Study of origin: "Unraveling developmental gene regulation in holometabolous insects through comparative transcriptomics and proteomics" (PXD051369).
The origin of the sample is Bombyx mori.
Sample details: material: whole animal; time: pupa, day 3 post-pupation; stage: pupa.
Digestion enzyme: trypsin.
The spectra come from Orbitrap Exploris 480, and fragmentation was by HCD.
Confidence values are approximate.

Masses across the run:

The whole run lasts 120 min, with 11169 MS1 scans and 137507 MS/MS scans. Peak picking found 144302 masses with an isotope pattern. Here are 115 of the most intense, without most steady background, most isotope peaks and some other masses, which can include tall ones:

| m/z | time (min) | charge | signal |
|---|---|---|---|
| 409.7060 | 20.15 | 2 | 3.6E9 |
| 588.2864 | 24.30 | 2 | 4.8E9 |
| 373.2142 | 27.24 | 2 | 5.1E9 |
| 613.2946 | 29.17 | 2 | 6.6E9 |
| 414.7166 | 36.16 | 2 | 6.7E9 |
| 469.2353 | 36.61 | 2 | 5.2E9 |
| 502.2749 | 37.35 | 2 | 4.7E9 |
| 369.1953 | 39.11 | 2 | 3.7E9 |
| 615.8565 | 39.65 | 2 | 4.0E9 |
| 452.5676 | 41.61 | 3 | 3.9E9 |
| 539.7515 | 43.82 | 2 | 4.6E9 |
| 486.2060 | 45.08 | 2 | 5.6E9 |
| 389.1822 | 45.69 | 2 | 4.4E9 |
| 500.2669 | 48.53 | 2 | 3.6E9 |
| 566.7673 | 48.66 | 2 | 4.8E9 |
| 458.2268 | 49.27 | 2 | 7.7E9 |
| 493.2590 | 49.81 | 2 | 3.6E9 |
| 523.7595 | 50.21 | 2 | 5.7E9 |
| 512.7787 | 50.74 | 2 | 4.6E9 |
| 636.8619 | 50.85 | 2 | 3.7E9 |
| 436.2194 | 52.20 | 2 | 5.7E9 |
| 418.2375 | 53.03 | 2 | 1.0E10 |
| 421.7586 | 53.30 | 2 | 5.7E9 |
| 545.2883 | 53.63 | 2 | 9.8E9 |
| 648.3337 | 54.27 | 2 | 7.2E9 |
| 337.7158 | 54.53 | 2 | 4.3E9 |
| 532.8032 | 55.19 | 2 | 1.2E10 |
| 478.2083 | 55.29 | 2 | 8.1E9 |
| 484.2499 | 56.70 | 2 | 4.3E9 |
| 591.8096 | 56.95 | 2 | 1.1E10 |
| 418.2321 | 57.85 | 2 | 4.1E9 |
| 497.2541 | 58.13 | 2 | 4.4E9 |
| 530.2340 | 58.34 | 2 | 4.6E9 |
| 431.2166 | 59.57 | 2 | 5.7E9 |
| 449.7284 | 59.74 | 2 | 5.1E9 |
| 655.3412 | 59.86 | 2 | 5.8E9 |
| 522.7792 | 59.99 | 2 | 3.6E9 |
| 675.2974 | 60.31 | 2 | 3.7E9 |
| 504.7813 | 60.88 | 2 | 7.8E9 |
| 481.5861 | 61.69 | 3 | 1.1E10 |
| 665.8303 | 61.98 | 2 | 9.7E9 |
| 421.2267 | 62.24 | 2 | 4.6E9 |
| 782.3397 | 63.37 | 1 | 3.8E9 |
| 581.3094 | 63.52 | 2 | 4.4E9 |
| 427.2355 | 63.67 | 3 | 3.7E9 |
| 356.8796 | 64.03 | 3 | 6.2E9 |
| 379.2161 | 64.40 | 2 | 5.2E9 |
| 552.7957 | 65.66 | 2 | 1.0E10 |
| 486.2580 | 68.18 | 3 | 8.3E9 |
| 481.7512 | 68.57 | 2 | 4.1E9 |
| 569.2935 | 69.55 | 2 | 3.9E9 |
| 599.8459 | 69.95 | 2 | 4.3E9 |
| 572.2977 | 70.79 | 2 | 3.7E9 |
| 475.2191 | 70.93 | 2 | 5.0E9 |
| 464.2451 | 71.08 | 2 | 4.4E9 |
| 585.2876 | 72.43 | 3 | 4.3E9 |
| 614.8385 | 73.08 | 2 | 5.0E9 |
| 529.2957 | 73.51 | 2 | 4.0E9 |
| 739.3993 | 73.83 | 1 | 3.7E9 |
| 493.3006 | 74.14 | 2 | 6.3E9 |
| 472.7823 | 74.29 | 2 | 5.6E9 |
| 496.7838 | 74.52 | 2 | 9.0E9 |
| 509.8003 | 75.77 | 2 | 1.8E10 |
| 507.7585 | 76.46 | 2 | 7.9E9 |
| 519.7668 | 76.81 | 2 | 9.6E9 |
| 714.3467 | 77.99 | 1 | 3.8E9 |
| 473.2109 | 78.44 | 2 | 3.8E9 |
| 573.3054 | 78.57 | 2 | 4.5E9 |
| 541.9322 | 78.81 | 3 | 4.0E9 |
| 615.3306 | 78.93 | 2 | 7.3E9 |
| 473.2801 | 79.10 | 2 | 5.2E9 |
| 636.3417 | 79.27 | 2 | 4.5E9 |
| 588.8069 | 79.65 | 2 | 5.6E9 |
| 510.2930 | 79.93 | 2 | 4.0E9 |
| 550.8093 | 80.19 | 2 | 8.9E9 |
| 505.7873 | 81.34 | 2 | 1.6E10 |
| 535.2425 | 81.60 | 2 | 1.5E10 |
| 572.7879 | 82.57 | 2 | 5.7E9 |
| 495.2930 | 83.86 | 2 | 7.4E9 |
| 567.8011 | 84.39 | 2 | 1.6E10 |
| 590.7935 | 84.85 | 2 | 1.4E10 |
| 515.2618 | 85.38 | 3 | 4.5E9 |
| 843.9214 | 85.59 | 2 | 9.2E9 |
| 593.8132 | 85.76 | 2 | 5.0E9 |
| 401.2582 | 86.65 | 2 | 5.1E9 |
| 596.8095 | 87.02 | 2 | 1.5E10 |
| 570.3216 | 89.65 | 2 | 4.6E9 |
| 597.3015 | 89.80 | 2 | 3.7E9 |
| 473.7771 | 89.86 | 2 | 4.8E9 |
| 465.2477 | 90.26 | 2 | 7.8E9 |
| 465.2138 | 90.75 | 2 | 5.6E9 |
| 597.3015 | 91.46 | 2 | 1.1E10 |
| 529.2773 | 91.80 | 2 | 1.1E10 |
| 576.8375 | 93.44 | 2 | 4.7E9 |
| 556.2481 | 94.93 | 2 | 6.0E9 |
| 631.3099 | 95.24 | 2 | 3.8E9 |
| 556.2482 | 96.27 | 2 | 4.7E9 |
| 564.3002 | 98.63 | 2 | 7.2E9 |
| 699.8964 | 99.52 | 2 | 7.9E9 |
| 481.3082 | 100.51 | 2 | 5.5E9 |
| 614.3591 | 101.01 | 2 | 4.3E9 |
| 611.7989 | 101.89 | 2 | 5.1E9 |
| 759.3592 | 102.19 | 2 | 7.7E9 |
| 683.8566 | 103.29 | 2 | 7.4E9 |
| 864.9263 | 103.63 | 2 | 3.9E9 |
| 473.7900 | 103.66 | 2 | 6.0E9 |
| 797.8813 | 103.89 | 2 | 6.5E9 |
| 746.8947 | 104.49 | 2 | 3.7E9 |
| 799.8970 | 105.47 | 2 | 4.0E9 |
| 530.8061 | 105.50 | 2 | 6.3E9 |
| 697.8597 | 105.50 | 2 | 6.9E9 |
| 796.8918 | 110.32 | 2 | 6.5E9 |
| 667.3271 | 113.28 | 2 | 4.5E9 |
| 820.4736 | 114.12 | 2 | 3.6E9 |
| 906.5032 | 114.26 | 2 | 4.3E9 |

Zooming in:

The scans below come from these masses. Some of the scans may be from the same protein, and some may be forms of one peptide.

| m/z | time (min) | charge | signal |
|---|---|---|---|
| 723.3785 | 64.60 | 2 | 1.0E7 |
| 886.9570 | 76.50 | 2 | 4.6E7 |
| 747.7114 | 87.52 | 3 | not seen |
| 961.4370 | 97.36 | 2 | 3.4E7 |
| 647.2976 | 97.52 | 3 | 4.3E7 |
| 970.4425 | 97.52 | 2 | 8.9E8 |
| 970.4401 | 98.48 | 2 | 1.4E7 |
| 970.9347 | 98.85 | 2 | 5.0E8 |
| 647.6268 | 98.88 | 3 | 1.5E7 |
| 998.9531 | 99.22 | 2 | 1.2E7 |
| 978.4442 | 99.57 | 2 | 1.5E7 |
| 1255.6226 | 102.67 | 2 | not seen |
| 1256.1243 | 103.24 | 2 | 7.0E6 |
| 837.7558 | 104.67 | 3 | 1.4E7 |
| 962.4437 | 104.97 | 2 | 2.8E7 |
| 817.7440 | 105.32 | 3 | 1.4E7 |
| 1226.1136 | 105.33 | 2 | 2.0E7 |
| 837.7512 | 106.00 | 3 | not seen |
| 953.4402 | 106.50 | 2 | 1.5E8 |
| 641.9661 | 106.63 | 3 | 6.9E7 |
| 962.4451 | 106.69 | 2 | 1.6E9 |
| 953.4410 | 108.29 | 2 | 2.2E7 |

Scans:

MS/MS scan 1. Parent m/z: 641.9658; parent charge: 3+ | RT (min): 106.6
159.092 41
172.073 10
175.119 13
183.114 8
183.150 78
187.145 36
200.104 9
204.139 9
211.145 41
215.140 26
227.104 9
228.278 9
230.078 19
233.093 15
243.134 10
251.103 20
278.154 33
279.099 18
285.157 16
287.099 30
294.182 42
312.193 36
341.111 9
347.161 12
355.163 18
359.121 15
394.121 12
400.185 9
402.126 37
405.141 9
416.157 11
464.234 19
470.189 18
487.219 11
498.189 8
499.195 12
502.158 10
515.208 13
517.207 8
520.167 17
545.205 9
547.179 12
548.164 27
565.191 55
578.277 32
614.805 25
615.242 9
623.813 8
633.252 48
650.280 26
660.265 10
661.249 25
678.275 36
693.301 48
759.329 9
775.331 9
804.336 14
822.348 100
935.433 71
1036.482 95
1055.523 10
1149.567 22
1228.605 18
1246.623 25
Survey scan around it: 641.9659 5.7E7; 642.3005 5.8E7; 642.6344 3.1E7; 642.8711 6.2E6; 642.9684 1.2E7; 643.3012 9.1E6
Putative IDs:
1. YDDNGIPLTLEDNWMK | 0.99
Protein: Sex-specific storage-protein 2 (SP2, P20613)
Labelled peaks: 278.154 -> y2, 464.234 -> y3, 578.277 -> y4, 693.301 -> y5, 822.348 -> y6, 935.433 -> y7, 1036.482 -> y8, 1149.567 -> y9, 1246.623 -> y10, 623.813 -> y10++, 279.099 -> b2, 565.191 -> b5, 678.275 -> b6, 775.331 -> b7, 804.336 -> y6-H2O, 1228.605 -> y10-H2O, 614.805 -> y10-H2O++, 547.179 -> b5-H2O, 548.164 -> b5-NH3, 660.265 -> b6-H2O, 661.249 -> b6-NH3, 251.103 -> a2, 650.280 -> a6, 172.073 -> int NG, 183.150 -> int IP-CO, 187.145 -> int LT-CO, 211.145 -> int IP, 215.140 -> int LT, 230.078 -> int DN, 243.134 -> int LE, 285.157 -> int NGI, 287.099 -> int DNG, 294.182 -> int PLT-H2O, 312.193 -> int PLT, 341.111 -> int EDN-H2O, 359.121 -> int EDN, 400.185 -> int DNGI, 402.126 -> int DDNG, 416.157 -> int DNW, 545.205 -> int EDNW, 159.092 -> immonium W

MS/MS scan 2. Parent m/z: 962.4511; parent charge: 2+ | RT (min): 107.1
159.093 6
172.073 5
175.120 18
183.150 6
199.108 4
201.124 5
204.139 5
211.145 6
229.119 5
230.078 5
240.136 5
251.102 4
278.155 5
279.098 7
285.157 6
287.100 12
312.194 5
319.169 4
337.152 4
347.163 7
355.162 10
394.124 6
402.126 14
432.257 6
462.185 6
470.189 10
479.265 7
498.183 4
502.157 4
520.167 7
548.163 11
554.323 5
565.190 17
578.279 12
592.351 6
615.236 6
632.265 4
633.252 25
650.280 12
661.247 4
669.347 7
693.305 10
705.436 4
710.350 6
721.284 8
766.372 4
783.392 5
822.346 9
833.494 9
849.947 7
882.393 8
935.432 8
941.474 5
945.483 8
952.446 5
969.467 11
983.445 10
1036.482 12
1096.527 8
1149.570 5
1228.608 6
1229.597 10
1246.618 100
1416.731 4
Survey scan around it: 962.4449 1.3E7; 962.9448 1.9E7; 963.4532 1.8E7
The same neutral mass as scan 1, at another charge and at about the same time. Recurring here: scan 1's y2, y4, y5, y6, y7, y8, y9 and y10.
Putative IDs:
1. YDDNGIPLTLEDNWMK | 0.90
Protein: Sex-specific storage-protein 2 (SP2, P20613)
Labelled peaks: 278.155 -> y2, 578.279 -> y4, 693.305 -> y5, 822.346 -> y6, 935.432 -> y7, 1036.482 -> y8, 1149.570 -> y9, 1246.618 -> y10, 1416.731 -> y12, 279.098 -> b2, 394.124 -> b3, 565.190 -> b5, 1228.608 -> y10-H2O, 1229.597 -> y10-NH3, 548.163 -> b5-NH3, 661.247 -> b6-NH3, 251.102 -> a2, 172.073 -> int NG, 183.150 -> int IP-CO, 211.145 -> int IP, 230.078 -> int DN, 285.157 -> int NGI, 287.100 -> int DNG, 312.194 -> int PLT, 402.126 -> int DDNG, 554.323 -> int PLTLE, 669.347 -> int PLTLED, 159.093 -> immonium W

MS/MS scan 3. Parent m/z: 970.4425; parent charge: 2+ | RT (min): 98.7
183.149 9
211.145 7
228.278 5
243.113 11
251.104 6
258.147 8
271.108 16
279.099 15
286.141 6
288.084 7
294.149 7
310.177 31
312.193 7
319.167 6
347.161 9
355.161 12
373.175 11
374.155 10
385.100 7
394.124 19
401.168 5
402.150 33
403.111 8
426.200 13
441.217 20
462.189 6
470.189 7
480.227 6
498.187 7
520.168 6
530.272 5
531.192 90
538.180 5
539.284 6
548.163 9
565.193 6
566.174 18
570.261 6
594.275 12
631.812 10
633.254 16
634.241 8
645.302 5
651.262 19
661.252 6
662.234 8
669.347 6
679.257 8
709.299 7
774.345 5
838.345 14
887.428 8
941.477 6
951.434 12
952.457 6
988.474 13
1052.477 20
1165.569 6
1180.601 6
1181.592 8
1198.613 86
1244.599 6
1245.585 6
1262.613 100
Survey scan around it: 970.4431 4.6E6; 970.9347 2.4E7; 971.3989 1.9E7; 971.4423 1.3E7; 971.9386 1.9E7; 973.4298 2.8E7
Against scan 2, the neutral mass is about 15.98 Da heavier. The peaks in common include that scan's b2, b3 and b5. Shifted by that mass: scan 2's y4 to 594.275, y5 to 709.299, y6 to 838.345, y7 to 951.434, y8 to 1052.477.
Putative IDs:
1. YDDNGIPLTLEDNWM[Oxidation]K | 0.99
Protein: Sex-specific storage-protein 2 (SP2, P20613)
Labelled peaks: 294.149 -> y2, 480.227 -> y3, 594.275 -> y4, 709.299 -> y5, 838.345 -> y6, 951.434 -> y7, 1052.477 -> y8, 1165.569 -> y9, 1262.613 -> y10, 631.812 -> y10++, 279.099 -> b2, 394.124 -> b3, 565.193 -> b5, 530.272 -> y4-CH4SO, 645.302 -> y5-CH4SO, 774.345 -> y6-CH4SO, 887.428 -> y7-CH4SO, 988.474 -> y8-CH4SO, 1198.613 -> y10-CH4SO, 1244.599 -> y10-H2O, 1245.585 -> y10-NH3, 548.163 -> b5-NH3, 661.252 -> b6-NH3, 251.104 -> a2, 312.193 -> int PLT, 669.347 -> int PLTLED

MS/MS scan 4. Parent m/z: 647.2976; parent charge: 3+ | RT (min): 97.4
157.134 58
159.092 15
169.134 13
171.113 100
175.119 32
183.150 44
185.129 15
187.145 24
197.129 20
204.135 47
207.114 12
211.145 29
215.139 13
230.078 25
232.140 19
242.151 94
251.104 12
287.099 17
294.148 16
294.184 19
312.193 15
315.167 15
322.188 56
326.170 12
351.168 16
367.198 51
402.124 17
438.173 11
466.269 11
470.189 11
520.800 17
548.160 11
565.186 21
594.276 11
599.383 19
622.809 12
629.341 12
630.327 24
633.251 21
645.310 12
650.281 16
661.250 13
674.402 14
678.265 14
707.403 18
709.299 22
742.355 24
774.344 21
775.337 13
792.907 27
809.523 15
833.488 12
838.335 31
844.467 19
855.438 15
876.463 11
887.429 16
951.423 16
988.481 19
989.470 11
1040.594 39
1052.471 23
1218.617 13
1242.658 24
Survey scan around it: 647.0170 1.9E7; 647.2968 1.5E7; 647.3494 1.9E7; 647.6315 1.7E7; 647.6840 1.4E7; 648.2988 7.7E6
The same neutral mass as scan 3, at another charge. The peaks in common include scan 3's b5, y2, y4, y5, y6, y7 and y8.
Putative IDs:
1. YDDNGIPLTLEDNWM[Oxidation]K | 0.99
Protein: Sex-specific storage-protein 2 (SP2, P20613)
Labelled peaks: 294.148 -> y2, 594.276 -> y4, 709.299 -> y5, 838.335 -> y6, 951.423 -> y7, 1052.471 -> y8, 565.186 -> b5, 678.265 -> b6, 775.337 -> b7, 989.470 -> b9, 774.344 -> y6-CH4SO, 887.429 -> y7-CH4SO, 622.809 -> y10-H2O++, 548.160 -> b5-NH3, 661.250 -> b6-NH3, 251.104 -> a2, 650.281 -> a6, 159.092 -> immonium W

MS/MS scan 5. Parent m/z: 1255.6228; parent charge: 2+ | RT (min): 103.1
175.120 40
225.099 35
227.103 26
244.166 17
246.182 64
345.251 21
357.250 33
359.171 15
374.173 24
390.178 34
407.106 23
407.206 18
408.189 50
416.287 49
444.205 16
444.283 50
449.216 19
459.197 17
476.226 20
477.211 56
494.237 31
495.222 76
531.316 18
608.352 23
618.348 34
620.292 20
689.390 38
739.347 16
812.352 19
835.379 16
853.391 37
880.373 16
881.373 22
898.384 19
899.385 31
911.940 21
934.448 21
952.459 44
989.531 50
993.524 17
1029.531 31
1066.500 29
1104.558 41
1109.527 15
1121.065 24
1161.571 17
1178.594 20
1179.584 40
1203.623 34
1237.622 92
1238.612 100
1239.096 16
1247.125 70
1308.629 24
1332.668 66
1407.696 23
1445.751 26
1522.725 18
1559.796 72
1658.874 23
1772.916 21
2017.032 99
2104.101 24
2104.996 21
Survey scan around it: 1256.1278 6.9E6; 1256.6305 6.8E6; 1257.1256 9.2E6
Putative IDs:
1. [Acetyl]-LNHSPFNVNIEVDSNVASDAVVK | 0.85
Protein: Sex-specific storage-protein 2 (SP2, P20613)
Labelled peaks: 246.182 -> y2, 345.251 -> y3, 416.287 -> y4, 531.316 -> y5, 618.348 -> y6, 689.390 -> y7, 989.531 -> y10, 1104.558 -> y11, 1203.623 -> y12, 1332.668 -> y13, 1445.751 -> y14, 1559.796 -> y15, 1658.874 -> y16, 1772.916 -> y17, 2017.032 -> y19, 1121.065 -> y21++, 407.206 -> b3, 494.237 -> b4, 1178.594 -> b10, 390.178 -> b3-NH3, 476.226 -> b4-H2O, 477.211 -> b4-NH3, 835.379 -> b7-NH3, 934.448 -> b8-NH3, 1161.571 -> b10-NH3, 853.391 -> b15-NH3++, 1247.125 -> p-NH3++, 225.099 -> int HS, 359.171 -> int PFN

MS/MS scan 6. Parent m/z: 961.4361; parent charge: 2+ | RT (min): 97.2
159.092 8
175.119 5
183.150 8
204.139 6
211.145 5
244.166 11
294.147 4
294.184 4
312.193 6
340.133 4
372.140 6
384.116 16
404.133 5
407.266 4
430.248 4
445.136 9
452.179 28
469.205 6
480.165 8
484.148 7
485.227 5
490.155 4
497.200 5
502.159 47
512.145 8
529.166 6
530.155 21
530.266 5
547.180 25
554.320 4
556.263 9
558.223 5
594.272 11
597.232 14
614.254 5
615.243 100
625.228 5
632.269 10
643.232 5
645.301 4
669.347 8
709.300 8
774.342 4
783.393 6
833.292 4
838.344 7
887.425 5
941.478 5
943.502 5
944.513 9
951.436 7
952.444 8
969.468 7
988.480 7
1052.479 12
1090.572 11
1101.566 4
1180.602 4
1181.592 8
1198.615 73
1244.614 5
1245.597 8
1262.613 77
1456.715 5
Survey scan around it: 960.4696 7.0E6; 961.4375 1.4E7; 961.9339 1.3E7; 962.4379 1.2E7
Putative IDs:
1. YD[Dehydrated]DNGIPLTLEDNWM[Oxidation]K | 0.45
2. YDD[Dehydrated]NGIPLTLEDNWM[Oxidation]K | 0.45
Protein: Sex-specific storage-protein 2 (SP2, P20613)
Labelled peaks under the best match: 294.147 -> y2, 594.272 -> y4, 709.300 -> y5, 838.344 -> y6, 951.436 -> y7, 1052.479 -> y8, 1262.613 -> y10, 490.155 -> b4, 547.180 -> b5, 645.301 -> y5-CH4SO, 774.342 -> y6-CH4SO, 887.425 -> y7-CH4SO, 988.480 -> y8-CH4SO, 1101.566 -> y9-CH4SO, 1198.615 -> y10-CH4SO, 1244.614 -> y10-H2O, 1245.597 -> y10-NH3, 529.166 -> b5-H2O, 530.155 -> b5-NH3, 643.232 -> b6-NH3, 294.184 -> int PLT-H2O, 312.193 -> int PLT, 384.116 -> int D[Dehydrated]DNG, 554.320 -> int PLTLE, 669.347 -> int PLTLED, 159.092 -> immonium W, 952.444 -> y7 M+1

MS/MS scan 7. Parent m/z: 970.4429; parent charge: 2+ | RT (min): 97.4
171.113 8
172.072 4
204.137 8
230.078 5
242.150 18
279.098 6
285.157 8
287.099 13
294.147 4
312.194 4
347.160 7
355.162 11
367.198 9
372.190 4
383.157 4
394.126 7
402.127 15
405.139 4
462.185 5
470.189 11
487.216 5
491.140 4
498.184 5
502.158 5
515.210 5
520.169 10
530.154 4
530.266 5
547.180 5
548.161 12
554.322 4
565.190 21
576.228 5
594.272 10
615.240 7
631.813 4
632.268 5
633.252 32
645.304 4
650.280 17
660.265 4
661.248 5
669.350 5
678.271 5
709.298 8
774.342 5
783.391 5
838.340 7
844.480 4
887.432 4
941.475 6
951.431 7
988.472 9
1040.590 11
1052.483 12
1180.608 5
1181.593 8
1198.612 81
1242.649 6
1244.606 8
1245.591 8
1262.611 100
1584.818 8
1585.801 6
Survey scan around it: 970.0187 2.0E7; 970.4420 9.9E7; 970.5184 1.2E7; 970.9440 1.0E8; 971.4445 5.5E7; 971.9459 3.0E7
Same neutral mass as scan 4, at another charge and at about the same time. Recurring here: that scan's b5, b6, y2, y4, y5, y6, y7 and y8.
Putative IDs:
1. YDDNGIPLTLEDNWM[Oxidation]K | 0.99
Protein: Sex-specific storage-protein 2 (SP2, P20613)
Labelled peaks: 294.147 -> y2, 594.272 -> y4, 709.298 -> y5, 838.340 -> y6, 951.431 -> y7, 1052.483 -> y8, 1262.611 -> y10, 631.813 -> y10++, 279.098 -> b2, 394.126 -> b3, 565.190 -> b5, 678.271 -> b6, 645.304 -> y5-CH4SO, 774.342 -> y6-CH4SO, 887.432 -> y7-CH4SO, 988.472 -> y8-CH4SO, 1198.612 -> y10-CH4SO, 1244.606 -> y10-H2O, 1245.591 -> y10-NH3, 491.140 -> b4-NH3, 547.180 -> b5-H2O, 548.161 -> b5-NH3, 660.265 -> b6-H2O, 661.248 -> b6-NH3, 650.280 -> a6, 285.157 -> int NGI, 287.099 -> int DNG, 312.194 -> int PLT, 402.127 -> int DDNG, 554.322 -> int PLTLE, 669.350 -> int PLTLED

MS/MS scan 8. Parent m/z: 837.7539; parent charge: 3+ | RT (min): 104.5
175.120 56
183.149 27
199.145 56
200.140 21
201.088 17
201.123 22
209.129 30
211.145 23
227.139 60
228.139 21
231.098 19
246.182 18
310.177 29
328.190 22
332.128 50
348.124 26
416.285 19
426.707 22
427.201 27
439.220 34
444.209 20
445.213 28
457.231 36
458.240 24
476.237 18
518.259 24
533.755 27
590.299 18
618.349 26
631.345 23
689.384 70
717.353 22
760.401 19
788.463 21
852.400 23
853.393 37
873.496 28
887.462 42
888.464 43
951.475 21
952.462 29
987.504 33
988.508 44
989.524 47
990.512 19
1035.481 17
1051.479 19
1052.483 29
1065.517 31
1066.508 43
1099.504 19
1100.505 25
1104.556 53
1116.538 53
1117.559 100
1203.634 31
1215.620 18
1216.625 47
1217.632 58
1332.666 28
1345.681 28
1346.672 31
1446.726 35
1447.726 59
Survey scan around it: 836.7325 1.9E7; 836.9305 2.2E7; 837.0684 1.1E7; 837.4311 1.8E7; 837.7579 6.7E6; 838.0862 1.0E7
Putative IDs: unknown

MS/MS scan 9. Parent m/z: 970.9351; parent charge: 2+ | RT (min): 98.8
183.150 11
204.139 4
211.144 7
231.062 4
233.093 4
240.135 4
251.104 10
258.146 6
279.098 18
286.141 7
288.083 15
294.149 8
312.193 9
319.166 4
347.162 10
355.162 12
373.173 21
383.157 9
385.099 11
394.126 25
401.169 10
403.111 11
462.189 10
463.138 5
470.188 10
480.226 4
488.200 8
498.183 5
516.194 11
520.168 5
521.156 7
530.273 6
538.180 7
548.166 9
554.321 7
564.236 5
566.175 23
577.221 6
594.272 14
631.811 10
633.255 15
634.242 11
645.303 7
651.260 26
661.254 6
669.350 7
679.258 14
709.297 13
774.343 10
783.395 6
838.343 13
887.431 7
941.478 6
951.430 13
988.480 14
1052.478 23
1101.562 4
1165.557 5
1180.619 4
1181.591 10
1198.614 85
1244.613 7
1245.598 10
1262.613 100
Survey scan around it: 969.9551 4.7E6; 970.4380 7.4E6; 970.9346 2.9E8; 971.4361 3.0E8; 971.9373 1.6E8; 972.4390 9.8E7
Relative to scan 7, this peptide measures about 0.98 Da heavier. Shared peaks include that scan's y2, y4, y5, y6, y7, y8, y10 and y10++. Shifted by that mass: scan 7's b5 to 566.175, b6 to 679.258.
Putative IDs:
1. YDDN[Deamidated]GIPLTLEDNWM[Oxidation]K | 0.95
Protein: Sex-specific storage-protein 2 (SP2, P20613)
Labelled peaks: 294.149 -> y2, 480.226 -> y3, 594.272 -> y4, 709.297 -> y5, 838.343 -> y6, 951.430 -> y7, 1052.478 -> y8, 1165.557 -> y9, 1262.613 -> y10, 631.811 -> y10++, 279.098 -> b2, 394.126 -> b3, 566.175 -> b5, 679.258 -> b6, 530.273 -> y4-CH4SO, 645.303 -> y5-CH4SO, 774.343 -> y6-CH4SO, 887.431 -> y7-CH4SO, 988.480 -> y8-CH4SO, 1101.562 -> y9-CH4SO, 1198.614 -> y10-CH4SO, 1244.613 -> y10-H2O, 548.166 -> b5-H2O, 661.254 -> b6-H2O, 251.104 -> a2, 538.180 -> a5, 651.260 -> a6, 183.150 -> int IP-CO, 211.144 -> int IP, 231.062 -> int DD, 286.141 -> int N[Deamidated]GI, 288.083 -> int DN[Deamidated]G, 312.193 -> int PLT, 401.169 -> int DN[Deamidated]GI, 403.111 -> int DDN[Deamidated]G, 554.321 -> int PLTLE, 669.350 -> int PLTLED

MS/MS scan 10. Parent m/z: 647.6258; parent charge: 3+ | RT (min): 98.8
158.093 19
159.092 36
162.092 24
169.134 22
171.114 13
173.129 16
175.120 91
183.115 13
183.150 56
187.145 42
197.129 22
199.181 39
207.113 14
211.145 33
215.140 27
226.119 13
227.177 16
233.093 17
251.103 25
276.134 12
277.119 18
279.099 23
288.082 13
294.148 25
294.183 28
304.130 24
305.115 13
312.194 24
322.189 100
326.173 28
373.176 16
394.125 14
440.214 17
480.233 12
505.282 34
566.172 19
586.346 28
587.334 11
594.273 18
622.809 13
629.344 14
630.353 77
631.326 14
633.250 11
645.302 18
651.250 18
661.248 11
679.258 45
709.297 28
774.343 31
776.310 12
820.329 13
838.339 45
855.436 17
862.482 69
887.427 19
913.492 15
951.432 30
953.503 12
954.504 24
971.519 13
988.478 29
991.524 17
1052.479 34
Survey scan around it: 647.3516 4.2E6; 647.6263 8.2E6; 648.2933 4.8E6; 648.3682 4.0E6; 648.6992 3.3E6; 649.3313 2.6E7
Same neutral mass as scan 9, in a different charge state and at about the same time. Recurring here: that scan's b6, y2, y3, y4, y5, y6, y7 and y8.
Putative IDs:
1. YDDN[Deamidated]GIPLTLEDNWM[Oxidation]K | 0.95
Protein: Sex-specific storage-protein 2 (SP2, P20613)
Labelled peaks: 294.148 -> y2, 480.233 -> y3, 594.273 -> y4, 709.297 -> y5, 838.339 -> y6, 951.432 -> y7, 1052.479 -> y8, 279.099 -> b2, 394.125 -> b3, 566.172 -> b5, 679.258 -> b6, 776.310 -> b7, 277.119 -> y2-NH3, 645.302 -> y5-CH4SO, 774.343 -> y6-CH4SO, 820.329 -> y6-H2O, 887.427 -> y7-CH4SO, 988.478 -> y8-CH4SO, 622.809 -> y10-H2O++, 661.248 -> b6-H2O, 251.103 -> a2, 288.082 -> int DN[Deamidated]G, 294.183 -> int PLT-H2O, 312.194 -> int PLT, 159.092 -> immonium W

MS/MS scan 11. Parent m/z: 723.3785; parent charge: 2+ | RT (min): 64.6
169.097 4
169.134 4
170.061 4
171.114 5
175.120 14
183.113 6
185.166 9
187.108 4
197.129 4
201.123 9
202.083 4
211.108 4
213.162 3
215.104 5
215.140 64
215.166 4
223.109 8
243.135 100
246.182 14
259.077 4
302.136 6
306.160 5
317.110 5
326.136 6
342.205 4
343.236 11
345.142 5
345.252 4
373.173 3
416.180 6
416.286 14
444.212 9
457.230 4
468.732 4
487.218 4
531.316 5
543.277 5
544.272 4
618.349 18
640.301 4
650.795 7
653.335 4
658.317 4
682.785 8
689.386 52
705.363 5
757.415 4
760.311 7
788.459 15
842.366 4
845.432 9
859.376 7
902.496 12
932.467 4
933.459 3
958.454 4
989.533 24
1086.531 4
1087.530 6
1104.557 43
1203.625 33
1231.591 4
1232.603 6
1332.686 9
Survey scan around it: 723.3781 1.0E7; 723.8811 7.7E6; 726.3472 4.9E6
Compared with scan 5, this peptide measures about 1064.49 Da lighter. Shared peaks include scan 5's y4, y5, y6, y7, y10, y11, y12 and y13.
Putative IDs:
1. IEVDSNVASDAVVK | 0.99
Protein: Sex-specific storage-protein 2 (SP2, P20613)
Labelled peaks: 246.182 -> y2, 345.252 -> y3, 416.286 -> y4, 531.316 -> y5, 618.349 -> y6, 689.386 -> y7, 788.459 -> y8, 902.496 -> y9, 989.533 -> y10, 1104.557 -> y11, 1203.625 -> y12, 1332.686 -> y13, 243.135 -> b2, 342.205 -> b3, 457.230 -> b4, 544.272 -> b5, 658.317 -> b6, 1086.531 -> y11-H2O, 1087.530 -> y11-NH3, 640.301 -> b6-H2O, 215.140 -> a2, 171.114 -> int VA, 187.108 -> int VD-CO, 202.083 -> int SN, 215.104 -> int VD, 302.136 -> int VDS, 317.110 -> int DSN, 345.142 -> int ASDA, 373.173 -> int VASD, 416.180 -> int VDSN

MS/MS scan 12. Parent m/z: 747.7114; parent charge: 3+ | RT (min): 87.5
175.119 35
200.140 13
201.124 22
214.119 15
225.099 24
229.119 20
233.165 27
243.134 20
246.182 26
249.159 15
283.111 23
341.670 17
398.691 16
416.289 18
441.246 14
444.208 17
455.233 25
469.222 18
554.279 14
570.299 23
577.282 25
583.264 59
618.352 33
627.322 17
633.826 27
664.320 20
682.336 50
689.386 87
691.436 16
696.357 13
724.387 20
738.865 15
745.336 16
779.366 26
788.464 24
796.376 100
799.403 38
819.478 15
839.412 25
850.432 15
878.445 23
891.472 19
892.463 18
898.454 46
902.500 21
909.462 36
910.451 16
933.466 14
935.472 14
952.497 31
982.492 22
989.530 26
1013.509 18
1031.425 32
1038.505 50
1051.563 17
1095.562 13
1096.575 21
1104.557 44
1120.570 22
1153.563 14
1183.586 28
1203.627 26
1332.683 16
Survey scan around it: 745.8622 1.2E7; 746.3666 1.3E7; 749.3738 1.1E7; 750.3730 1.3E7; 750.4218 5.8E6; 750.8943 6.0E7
Against scan 11, the neutral mass is about 795.37 Da heavier. The peaks in common include scan 11's y2, y4, y6, y7, y9, y10, y11 and y12. Shifted by that mass: scan 11's b2 to 1038.505 (b9 here).
Putative IDs:
1. HSPFNVNIEVDSNVASDAVVK | 0.99
Protein: Sex-specific storage-protein 2 (SP2, P20613)
Labelled peaks: 246.182 -> y2, 416.289 -> y4, 618.352 -> y6, 689.386 -> y7, 902.500 -> y9, 989.530 -> y10, 1104.557 -> y11, 1203.627 -> y12, 225.099 -> b2, 469.222 -> b4, 583.264 -> b5, 682.336 -> b6, 341.670 -> b6++, 796.376 -> b7, 398.691 -> b7++, 909.462 -> b8, 455.233 -> b8++, 1038.505 -> b9, 878.445 -> y17-NH3++, 664.320 -> b6-H2O, 201.124 -> int EV-CO, 214.119 -> int NV, 229.119 -> int EV, 243.134 -> int IE, 441.246 -> int NVNI

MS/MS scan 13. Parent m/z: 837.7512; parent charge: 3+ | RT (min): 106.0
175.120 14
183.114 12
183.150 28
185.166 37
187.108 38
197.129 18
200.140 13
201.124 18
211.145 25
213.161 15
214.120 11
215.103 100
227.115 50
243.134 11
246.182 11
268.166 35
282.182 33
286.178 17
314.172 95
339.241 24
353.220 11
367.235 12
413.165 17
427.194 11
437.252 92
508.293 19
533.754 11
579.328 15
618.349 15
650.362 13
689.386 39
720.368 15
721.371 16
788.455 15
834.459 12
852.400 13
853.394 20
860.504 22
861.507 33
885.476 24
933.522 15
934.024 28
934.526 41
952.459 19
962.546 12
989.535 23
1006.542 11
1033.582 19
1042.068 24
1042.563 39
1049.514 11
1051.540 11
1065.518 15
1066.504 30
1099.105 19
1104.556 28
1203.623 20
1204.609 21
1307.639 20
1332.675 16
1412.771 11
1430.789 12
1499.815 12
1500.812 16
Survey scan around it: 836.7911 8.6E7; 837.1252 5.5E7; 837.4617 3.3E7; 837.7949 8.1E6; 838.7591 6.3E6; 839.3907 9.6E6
Putative IDs:
1. [Carbamyl]-LNHSPFNVNIEVDSNVASDAVVK | 0.40
Protein: Sex-specific storage-protein 2 (SP2, P20613), if the peptide is right
Labelled peaks: 246.182 -> y2, 618.349 -> y6, 689.386 -> y7, 788.455 -> y8, 989.535 -> y10, 1104.556 -> y11, 1203.623 -> y12, 1332.675 -> y13, 853.394 -> b7, 427.194 -> b7++, 952.459 -> b8, 1066.504 -> b9, 533.754 -> b9++, 885.476 -> y9-NH3

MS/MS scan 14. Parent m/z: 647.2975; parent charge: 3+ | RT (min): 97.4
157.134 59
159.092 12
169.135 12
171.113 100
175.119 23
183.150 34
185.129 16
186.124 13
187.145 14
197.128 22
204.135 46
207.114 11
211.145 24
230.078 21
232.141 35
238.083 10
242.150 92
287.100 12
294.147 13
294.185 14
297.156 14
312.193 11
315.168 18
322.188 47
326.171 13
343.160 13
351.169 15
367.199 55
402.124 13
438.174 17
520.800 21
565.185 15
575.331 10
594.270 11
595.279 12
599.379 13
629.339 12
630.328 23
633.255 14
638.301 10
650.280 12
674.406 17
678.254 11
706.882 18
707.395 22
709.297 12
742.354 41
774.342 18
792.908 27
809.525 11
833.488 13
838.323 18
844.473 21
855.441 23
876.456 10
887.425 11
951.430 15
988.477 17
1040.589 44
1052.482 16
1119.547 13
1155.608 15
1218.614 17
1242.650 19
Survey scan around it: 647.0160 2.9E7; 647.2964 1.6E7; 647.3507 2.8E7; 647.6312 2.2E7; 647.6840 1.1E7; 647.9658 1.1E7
Same neutral mass as scan 3, at another charge. Shared peaks include scan 3's b5, y2, y4, y5, y7 and y8.
Putative IDs:
1. YDDNGIPLTLEDNWM[Oxidation]K | 0.90
Protein: Sex-specific storage-protein 2 (SP2, P20613)
Labelled peaks: 294.147 -> y2, 594.270 -> y4, 709.297 -> y5, 951.430 -> y7, 1052.482 -> y8, 565.185 -> b5, 774.342 -> y6-CH4SO, 887.425 -> y7-CH4SO, 988.477 -> y8-CH4SO, 159.092 -> immonium W

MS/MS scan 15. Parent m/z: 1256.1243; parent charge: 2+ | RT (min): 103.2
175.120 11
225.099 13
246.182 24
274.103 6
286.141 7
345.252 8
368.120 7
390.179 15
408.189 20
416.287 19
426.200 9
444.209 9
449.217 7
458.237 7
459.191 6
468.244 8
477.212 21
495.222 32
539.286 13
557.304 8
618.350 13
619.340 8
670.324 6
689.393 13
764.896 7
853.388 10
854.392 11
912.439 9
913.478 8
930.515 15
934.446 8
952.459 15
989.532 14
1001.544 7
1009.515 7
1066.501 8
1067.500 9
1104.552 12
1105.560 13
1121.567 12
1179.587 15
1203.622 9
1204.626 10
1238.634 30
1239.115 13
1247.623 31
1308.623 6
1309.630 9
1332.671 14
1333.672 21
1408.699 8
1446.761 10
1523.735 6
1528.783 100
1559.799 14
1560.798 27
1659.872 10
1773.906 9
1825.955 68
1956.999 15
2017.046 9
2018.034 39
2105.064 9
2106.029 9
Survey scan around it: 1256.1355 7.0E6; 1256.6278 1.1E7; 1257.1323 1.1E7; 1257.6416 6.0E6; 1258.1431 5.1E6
Compared with scan 5, this peptide measures about 1.00 Da heavier. Recurring here: that scan's y6, y7, y10, y11, y12, y13, y15 and y19. Moved by the same mass: scan 5's b10 to 1179.587.
Putative IDs:
1. [Carbamyl]-LNHSPFNVNIEVDSNVASDAVVK | 0.75
Protein: Sex-specific storage-protein 2 (SP2, P20613), if the peptide is right
Labelled peaks: 246.182 -> y2, 345.252 -> y3, 416.287 -> y4, 618.350 -> y6, 689.393 -> y7, 989.532 -> y10, 1104.552 -> y11, 1203.622 -> y12, 1332.671 -> y13, 1559.799 -> y15, 2017.046 -> y19, 495.222 -> b4, 853.388 -> b7, 952.459 -> b8, 1066.501 -> b9, 1179.587 -> b10, 1308.623 -> b11, 477.212 -> b4-H2O, 934.446 -> b8-H2O, 1247.623 -> p-NH3++, 274.103 -> int ASD, 286.141 -> int DAV, 458.237 -> int PFNV, 854.392 -> b7 M+1, 1067.500 -> b9 M+1, 1105.560 -> y11 M+1, 1204.626 -> y12 M+1, 1309.630 -> b11 M+1, 1333.672 -> y13 M+1

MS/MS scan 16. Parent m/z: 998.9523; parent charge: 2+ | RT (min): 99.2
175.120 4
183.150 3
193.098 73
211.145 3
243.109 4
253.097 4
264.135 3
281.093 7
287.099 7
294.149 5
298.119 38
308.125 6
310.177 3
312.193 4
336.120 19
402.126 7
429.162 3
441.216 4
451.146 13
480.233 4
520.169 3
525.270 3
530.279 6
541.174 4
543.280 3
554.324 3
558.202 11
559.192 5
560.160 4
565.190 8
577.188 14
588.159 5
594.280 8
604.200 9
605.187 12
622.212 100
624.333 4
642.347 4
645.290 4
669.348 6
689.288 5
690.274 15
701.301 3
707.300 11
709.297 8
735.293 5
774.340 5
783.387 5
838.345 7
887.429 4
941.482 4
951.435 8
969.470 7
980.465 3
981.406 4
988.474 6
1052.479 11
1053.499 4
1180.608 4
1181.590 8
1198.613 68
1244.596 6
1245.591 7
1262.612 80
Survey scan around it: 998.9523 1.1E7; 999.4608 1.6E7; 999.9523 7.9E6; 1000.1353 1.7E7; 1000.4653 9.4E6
Relative to scan 7, the neutral mass is about 57.02 Da heavier. Recurring here: that scan's y2, y4, y5, y6, y7, y8 and y10. Shifted by that mass: that scan's b2 to 336.120, b3 to 451.146, b5 to 622.212, b6 to 735.293.
Putative IDs:
1. [Carbamidomethyl]-YDDNGIPLTLEDNWM[Oxidation]K | 0.70
Protein: Sex-specific storage-protein 2 (SP2, P20613), if the peptide is right
Labelled peaks: 294.149 -> y2, 480.233 -> y3, 594.280 -> y4, 709.297 -> y5, 838.345 -> y6, 951.435 -> y7, 1052.479 -> y8, 1262.612 -> y10, 336.120 -> b2, 451.146 -> b3, 565.190 -> b4, 622.212 -> b5, 735.293 -> b6, 774.340 -> y6-CH4SO, 887.429 -> y7-CH4SO, 988.474 -> y8-CH4SO, 1198.613 -> y10-CH4SO, 1244.596 -> y10-H2O, 1245.591 -> y10-NH3, 604.200 -> b5-H2O, 605.187 -> b5-NH3, 193.098 -> a1, 308.125 -> a2, 707.300 -> a6, 183.150 -> int IP-CO, 211.145 -> int IP, 287.099 -> int DNG, 312.193 -> int PLT, 402.126 -> int DDNG, 554.324 -> int PLTLE, 669.348 -> int PLTLED

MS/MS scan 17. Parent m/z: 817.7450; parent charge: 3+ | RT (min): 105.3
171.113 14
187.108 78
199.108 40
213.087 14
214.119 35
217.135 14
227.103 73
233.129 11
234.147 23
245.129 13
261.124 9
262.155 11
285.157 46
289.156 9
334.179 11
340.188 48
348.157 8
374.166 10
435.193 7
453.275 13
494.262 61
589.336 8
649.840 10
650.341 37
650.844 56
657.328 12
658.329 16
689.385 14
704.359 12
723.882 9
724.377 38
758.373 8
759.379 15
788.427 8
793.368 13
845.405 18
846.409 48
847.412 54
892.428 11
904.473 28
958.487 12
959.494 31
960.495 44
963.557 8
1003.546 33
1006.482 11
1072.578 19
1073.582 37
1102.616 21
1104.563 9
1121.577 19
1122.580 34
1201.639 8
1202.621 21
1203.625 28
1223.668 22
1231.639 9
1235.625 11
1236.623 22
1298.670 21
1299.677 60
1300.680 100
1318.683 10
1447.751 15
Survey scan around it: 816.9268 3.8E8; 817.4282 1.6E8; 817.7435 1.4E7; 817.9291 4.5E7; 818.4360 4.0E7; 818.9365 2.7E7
Putative IDs:
1. LN[Ammonia-loss]HSPFNVNIEVDSNVASDAVVK | 0.30
2. LNHSPFN[Ammonia-loss]VNIEVDSNVASDAVVK | 0.05
Protein: Sex-specific storage-protein 2 (SP2, P20613), if the peptide is right
Labelled peaks under the best match: 689.385 -> y7, 1104.563 -> y11, 1203.625 -> y12, 960.495 -> y18++, 435.193 -> b4, 793.368 -> b7, 892.428 -> b8, 1006.482 -> b9, 658.329 -> y13-NH3++

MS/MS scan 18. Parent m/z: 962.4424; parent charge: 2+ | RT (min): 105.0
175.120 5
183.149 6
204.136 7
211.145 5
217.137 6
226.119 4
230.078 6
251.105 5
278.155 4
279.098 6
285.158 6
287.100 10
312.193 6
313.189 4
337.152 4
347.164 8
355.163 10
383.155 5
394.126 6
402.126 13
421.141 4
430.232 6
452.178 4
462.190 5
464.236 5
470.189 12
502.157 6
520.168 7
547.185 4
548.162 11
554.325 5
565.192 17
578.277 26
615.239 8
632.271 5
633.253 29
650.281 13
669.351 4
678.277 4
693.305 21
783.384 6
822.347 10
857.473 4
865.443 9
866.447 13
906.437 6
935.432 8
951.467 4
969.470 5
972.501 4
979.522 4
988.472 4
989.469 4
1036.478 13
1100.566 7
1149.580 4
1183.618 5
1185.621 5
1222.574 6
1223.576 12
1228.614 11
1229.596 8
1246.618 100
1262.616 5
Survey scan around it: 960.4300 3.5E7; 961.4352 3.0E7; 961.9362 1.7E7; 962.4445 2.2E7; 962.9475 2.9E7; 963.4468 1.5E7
Same neutral mass as scan 1, at another charge, but 2 min earlier. Recurring here: that scan's y2, y3, y4, y5, y6, y7, y8 and y10.
Putative IDs:
1. YDDNGIPLTLEDNWMK | 0.99
Protein: Sex-specific storage-protein 2 (SP2, P20613)
Labelled peaks: 278.155 -> y2, 464.236 -> y3, 578.277 -> y4, 693.305 -> y5, 822.347 -> y6, 935.432 -> y7, 1036.478 -> y8, 1246.618 -> y10, 279.098 -> b2, 394.126 -> b3, 565.192 -> b5, 678.277 -> b6, 989.469 -> b9, 1228.614 -> y10-H2O, 1229.596 -> y10-NH3, 547.185 -> b5-H2O, 548.162 -> b5-NH3, 251.105 -> a2, 650.281 -> a6, 183.149 -> int IP-CO, 211.145 -> int IP, 230.078 -> int DN, 285.158 -> int NGI, 287.100 -> int DNG, 312.193 -> int PLT, 402.126 -> int DDNG, 669.351 -> int PLTLED

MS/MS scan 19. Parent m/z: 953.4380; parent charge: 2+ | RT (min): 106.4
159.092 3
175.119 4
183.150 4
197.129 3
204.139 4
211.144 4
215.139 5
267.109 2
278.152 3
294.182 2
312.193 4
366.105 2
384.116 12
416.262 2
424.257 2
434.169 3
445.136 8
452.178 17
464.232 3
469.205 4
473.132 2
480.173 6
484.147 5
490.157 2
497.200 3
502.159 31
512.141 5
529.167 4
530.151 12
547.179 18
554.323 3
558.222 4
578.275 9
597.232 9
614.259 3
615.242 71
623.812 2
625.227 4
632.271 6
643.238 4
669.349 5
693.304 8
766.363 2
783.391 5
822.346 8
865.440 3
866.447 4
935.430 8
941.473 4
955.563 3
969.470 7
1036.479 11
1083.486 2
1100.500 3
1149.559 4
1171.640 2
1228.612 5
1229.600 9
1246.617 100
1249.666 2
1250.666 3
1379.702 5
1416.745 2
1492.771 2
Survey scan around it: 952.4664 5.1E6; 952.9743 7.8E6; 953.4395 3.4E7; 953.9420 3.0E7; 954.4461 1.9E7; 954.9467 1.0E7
Putative IDs:
1. YD[Dehydrated]DNGIPLTLEDNWMK | 0.45
2. YDD[Dehydrated]NGIPLTLEDNWMK | 0.45
Protein: Sex-specific storage-protein 2 (SP2, P20613)
Labelled peaks under the best match: 278.152 -> y2, 464.232 -> y3, 578.275 -> y4, 693.304 -> y5, 822.346 -> y6, 935.430 -> y7, 1036.479 -> y8, 1149.559 -> y9, 1246.617 -> y10, 623.812 -> y10++, 490.157 -> b4, 547.179 -> b5, 1228.612 -> y10-H2O, 1229.600 -> y10-NH3, 473.132 -> b4-NH3, 529.167 -> b5-H2O, 530.151 -> b5-NH3, 643.238 -> b6-NH3, 183.150 -> int IP-CO, 197.129 -> int LT-H2O, 211.144 -> int IP, 215.139 -> int LT, 294.182 -> int PLT-H2O, 312.193 -> int PLT, 384.116 -> int D[Dehydrated]DNG, 554.323 -> int PLTLE, 669.349 -> int PLTLED, 159.092 -> immonium W

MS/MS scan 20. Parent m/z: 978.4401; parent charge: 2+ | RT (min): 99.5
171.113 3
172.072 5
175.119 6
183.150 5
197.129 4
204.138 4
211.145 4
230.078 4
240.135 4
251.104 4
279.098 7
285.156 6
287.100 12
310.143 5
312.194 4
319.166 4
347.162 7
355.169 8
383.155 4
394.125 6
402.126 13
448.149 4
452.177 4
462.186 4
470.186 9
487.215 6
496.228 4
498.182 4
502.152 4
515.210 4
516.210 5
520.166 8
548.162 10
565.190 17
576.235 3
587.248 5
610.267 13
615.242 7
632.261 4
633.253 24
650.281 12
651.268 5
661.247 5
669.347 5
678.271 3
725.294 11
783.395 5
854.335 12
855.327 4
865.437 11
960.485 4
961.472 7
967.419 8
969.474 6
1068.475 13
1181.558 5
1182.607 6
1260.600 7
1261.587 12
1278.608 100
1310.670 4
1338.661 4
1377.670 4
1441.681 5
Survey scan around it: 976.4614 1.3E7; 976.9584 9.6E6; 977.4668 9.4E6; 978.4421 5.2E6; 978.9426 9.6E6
Against scan 2, the neutral mass is about 31.98 Da heavier. Recurring here: that scan's b2, b3 and b5. Shifted by that mass: that scan's y4 to 610.267, y5 to 725.294, y6 to 854.335, y7 to 967.419, y8 to 1068.475.
Putative IDs:
1. YDDNGIPLTLEDNWM[Dioxidation]K | 0.80
2. YDDNGIPLTLEDNW[Dioxidation]MK | 0.05
Protein: Sex-specific storage-protein 2 (SP2, P20613)
Labelled peaks under the best match: 310.143 -> y2, 496.228 -> y3, 610.267 -> y4, 725.294 -> y5, 854.335 -> y6, 967.419 -> y7, 1068.475 -> y8, 1181.558 -> y9, 1278.608 -> y10, 279.098 -> b2, 394.125 -> b3, 565.190 -> b5, 678.271 -> b6, 1260.600 -> y10-H2O, 1261.587 -> y10-NH3, 548.162 -> b5-NH3, 661.247 -> b6-NH3, 251.104 -> a2, 650.281 -> a6, 171.113 -> int GI, 172.072 -> int NG, 183.150 -> int IP-CO, 211.145 -> int IP, 230.078 -> int DN, 285.156 -> int NGI, 287.100 -> int DNG, 312.194 -> int PLT, 402.126 -> int DDNG, 669.347 -> int PLTLED

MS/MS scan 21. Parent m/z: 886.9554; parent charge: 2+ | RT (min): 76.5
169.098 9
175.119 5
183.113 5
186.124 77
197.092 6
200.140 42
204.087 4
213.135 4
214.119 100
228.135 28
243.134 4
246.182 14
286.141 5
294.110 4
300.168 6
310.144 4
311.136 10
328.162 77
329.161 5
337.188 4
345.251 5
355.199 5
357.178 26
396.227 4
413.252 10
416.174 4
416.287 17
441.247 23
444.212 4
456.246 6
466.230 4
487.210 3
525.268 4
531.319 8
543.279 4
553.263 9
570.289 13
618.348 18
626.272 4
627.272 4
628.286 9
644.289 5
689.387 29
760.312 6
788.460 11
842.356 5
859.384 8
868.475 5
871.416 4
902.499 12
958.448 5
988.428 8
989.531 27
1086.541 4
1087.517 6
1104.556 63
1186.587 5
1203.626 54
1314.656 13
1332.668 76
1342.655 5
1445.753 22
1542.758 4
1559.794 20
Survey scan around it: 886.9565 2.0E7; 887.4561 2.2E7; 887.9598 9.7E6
Relative to scan 11, this peptide measures about 327.15 Da heavier. The peaks in common include that scan's y6, y7, y8, y9, y10, y11, y12 and y13. Moved by the same mass: scan 11's b2 to 570.289 (b5 here), b5 to 871.416 (b8 here).
Putative IDs:
1. NVNIEVDSNVASDAVVK | 0.99
Protein: Sex-specific storage-protein 2 (SP2, P20613)
Labelled peaks: 246.182 -> y2, 345.251 -> y3, 416.287 -> y4, 531.319 -> y5, 618.348 -> y6, 689.387 -> y7, 788.460 -> y8, 902.499 -> y9, 989.531 -> y10, 1104.556 -> y11, 1203.626 -> y12, 1332.668 -> y13, 1445.753 -> y14, 1559.794 -> y15, 214.119 -> b2, 328.162 -> b3, 441.247 -> b4, 570.289 -> b5, 871.416 -> b8, 1086.541 -> y11-H2O, 1314.656 -> y13-H2O, 1542.758 -> y15-NH3, 197.092 -> b2-NH3, 311.136 -> b3-NH3, 553.263 -> b5-NH3, 186.124 -> a2, 300.168 -> a3, 413.252 -> a4, 200.140 -> int NI-CO, 228.135 -> int NI, 243.134 -> int IE, 286.141 -> int DAV, 357.178 -> int NIE, 456.246 -> int VNIE

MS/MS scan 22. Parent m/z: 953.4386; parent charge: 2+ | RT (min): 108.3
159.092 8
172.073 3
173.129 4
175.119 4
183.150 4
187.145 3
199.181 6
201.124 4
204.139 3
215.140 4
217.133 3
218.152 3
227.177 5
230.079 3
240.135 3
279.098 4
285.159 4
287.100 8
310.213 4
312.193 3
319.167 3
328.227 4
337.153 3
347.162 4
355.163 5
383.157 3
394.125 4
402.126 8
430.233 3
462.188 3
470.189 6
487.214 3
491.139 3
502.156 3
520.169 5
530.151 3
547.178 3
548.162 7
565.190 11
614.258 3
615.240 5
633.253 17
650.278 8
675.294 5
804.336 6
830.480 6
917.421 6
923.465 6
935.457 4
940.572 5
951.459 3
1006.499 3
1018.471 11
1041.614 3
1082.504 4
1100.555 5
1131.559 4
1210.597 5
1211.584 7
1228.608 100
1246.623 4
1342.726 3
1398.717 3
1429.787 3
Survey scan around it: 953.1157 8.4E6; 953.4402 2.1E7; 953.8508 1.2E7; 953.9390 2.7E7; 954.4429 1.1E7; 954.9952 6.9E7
Against scan 18, the neutral mass is about 18.01 Da lighter. Recurring here: that scan's b2, b3 and b5. Shifted by that mass: scan 18's y5 to 675.294, y6 to 804.336, y7 to 917.421, y8 to 1018.471, y10 to 1228.608.
Putative IDs:
1. YDDNGIPLTLED[Dehydrated]NWMK | 0.80
Protein: Sex-specific storage-protein 2 (SP2, P20613), if the peptide is right
Labelled peaks: 675.294 -> y5, 804.336 -> y6, 917.421 -> y7, 1018.471 -> y8, 1131.559 -> y9, 1228.608 -> y10, 1398.717 -> y12, 279.098 -> b2, 394.125 -> b3, 565.190 -> b5, 1210.597 -> y10-H2O, 1211.584 -> y10-NH3, 491.139 -> b4-NH3, 547.178 -> b5-H2O, 548.162 -> b5-NH3, 172.073 -> int NG, 187.145 -> int LT-CO, 215.140 -> int LT, 230.079 -> int DN, 285.159 -> int NGI, 287.100 -> int DNG, 310.213 -> int LTL-H2O, 312.193 -> int PLT, 328.227 -> int LTL, 402.126 -> int DDNG, 159.092 -> immonium W

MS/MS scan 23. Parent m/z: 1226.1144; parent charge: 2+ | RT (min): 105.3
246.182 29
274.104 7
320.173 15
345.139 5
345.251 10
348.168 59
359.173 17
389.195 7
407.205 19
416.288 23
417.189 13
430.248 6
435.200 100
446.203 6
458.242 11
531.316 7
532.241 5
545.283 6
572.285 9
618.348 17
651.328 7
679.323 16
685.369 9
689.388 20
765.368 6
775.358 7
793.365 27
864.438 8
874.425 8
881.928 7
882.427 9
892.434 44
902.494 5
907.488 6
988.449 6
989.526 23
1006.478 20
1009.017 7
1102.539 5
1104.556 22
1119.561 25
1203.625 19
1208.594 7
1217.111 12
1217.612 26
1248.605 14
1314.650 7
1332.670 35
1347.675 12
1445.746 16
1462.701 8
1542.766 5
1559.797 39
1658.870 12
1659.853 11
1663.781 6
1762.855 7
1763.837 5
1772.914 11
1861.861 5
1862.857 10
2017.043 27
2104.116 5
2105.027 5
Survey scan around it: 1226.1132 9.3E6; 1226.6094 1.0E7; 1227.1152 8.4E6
Against scan 5, the neutral mass is about 59.02 Da lighter. The peaks in common include that scan's y11, y12, y13, y14, y15, y16, y17 and y19. Shifted by that mass: scan 5's b10 to 1119.561.
Putative IDs:
1. LN[Ammonia-loss]HSPFNVNIEVDSNVASDAVVK | 0.70
Protein: Sex-specific storage-protein 2 (SP2, P20613), if the peptide is right
Labelled peaks: 246.182 -> y2, 345.251 -> y3, 416.288 -> y4, 531.316 -> y5, 618.348 -> y6, 689.388 -> y7, 902.494 -> y9, 989.526 -> y10, 1104.556 -> y11, 1203.625 -> y12, 1332.670 -> y13, 1445.746 -> y14, 1559.797 -> y15, 1658.870 -> y16, 1772.914 -> y17, 2017.043 -> y19, 1009.017 -> y19++, 348.168 -> b3, 435.200 -> b4, 679.323 -> b6, 793.365 -> b7, 892.434 -> b8, 1006.478 -> b9, 1119.561 -> b10, 1248.605 -> b11, 1347.675 -> b12, 1462.701 -> b13, 1663.781 -> b15, 1762.855 -> b16, 881.928 -> b16++, 1314.650 -> y13-H2O, 1542.766 -> y15-NH3, 417.189 -> b4-H2O, 874.425 -> b8-H2O, 1102.539 -> b10-NH3, 320.173 -> a3, 407.205 -> a4, 651.328 -> a6, 765.368 -> a7, 864.438 -> a8, 1217.111 -> p-H2O++, 1217.612 -> p-NH3++, 274.104 -> int ASD, 345.139 -> int ASDA, 359.173 -> int PFN, 446.203 -> int SPFN, 458.242 -> int PFNV, 572.285 -> int PFNVN, 685.369 -> int PFNVNI, 882.427 -> b16++ M+1

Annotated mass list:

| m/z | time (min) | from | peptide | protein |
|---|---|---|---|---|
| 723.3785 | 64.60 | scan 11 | IEVDSNVASDAVVK | SP2 |
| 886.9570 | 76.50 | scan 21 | NVNIEVDSNVASDAVVK | SP2 |
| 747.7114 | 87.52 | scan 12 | HSPFNVNIEVDSNVASDAVVK | SP2 |
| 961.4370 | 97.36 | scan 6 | YD[Dehydrated]DNGIPLTLEDNWM[Oxidation]K (site uncertain) | SP2 |
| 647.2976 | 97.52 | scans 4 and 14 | YDDNGIPLTLEDNWM[Oxidation]K | SP2 |
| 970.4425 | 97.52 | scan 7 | YDDNGIPLTLEDNWM[Oxidation]K | SP2 |
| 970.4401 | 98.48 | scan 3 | YDDNGIPLTLEDNWM[Oxidation]K | SP2 |
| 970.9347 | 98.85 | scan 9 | YDDN[Deamidated]GIPLTLEDNWM[Oxidation]K | SP2 |
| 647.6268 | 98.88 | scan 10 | YDDN[Deamidated]GIPLTLEDNWM[Oxidation]K | SP2 |
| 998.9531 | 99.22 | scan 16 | [Carbamidomethyl]-YDDNGIPLTLEDNWM[Oxidation]K (uncertain) | SP2, if the peptide is right |
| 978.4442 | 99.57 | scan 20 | YDDNGIPLTLEDNWM[Dioxidation]K (site uncertain) | SP2 |
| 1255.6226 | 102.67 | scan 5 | [Acetyl]-LNHSPFNVNIEVDSNVASDAVVK | SP2 |
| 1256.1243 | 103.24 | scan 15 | [Carbamyl]-LNHSPFNVNIEVDSNVASDAVVK (uncertain) | SP2, if the peptide is right |
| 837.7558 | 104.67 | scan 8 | unknown | - |
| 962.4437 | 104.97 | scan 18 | YDDNGIPLTLEDNWMK | SP2 |
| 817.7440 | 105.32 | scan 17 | LN[Ammonia-loss]HSPFNVNIEVDSNVASDAVVK (only a guess) | SP2, if the peptide is right |
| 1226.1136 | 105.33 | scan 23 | LN[Ammonia-loss]HSPFNVNIEVDSNVASDAVVK (uncertain) | SP2, if the peptide is right |
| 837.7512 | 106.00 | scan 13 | [Carbamyl]-LNHSPFNVNIEVDSNVASDAVVK (only a guess) | SP2, if the peptide is right |
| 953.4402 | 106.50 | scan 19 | YD[Dehydrated]DNGIPLTLEDNWMK (site uncertain) | SP2 |
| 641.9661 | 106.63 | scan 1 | YDDNGIPLTLEDNWMK | SP2 |
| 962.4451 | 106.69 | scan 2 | YDDNGIPLTLEDNWMK | SP2 |
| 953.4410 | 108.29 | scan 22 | YDDNGIPLTLED[Dehydrated]NWMK (uncertain) | SP2, if the peptide is right |

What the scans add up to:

- Scans 1, 2, 3, 4, 5, 6, 7, 9, 10, 11, 12, 14, 18, 19, 20 and 21: 5 peptides of Sex-specific storage-protein 2 (SP2, P20613). These scans cover residues 504-526 and 533-548 of its 704 residues. Scans 13, 15, 16, 17, 22 and 23 may belong here too.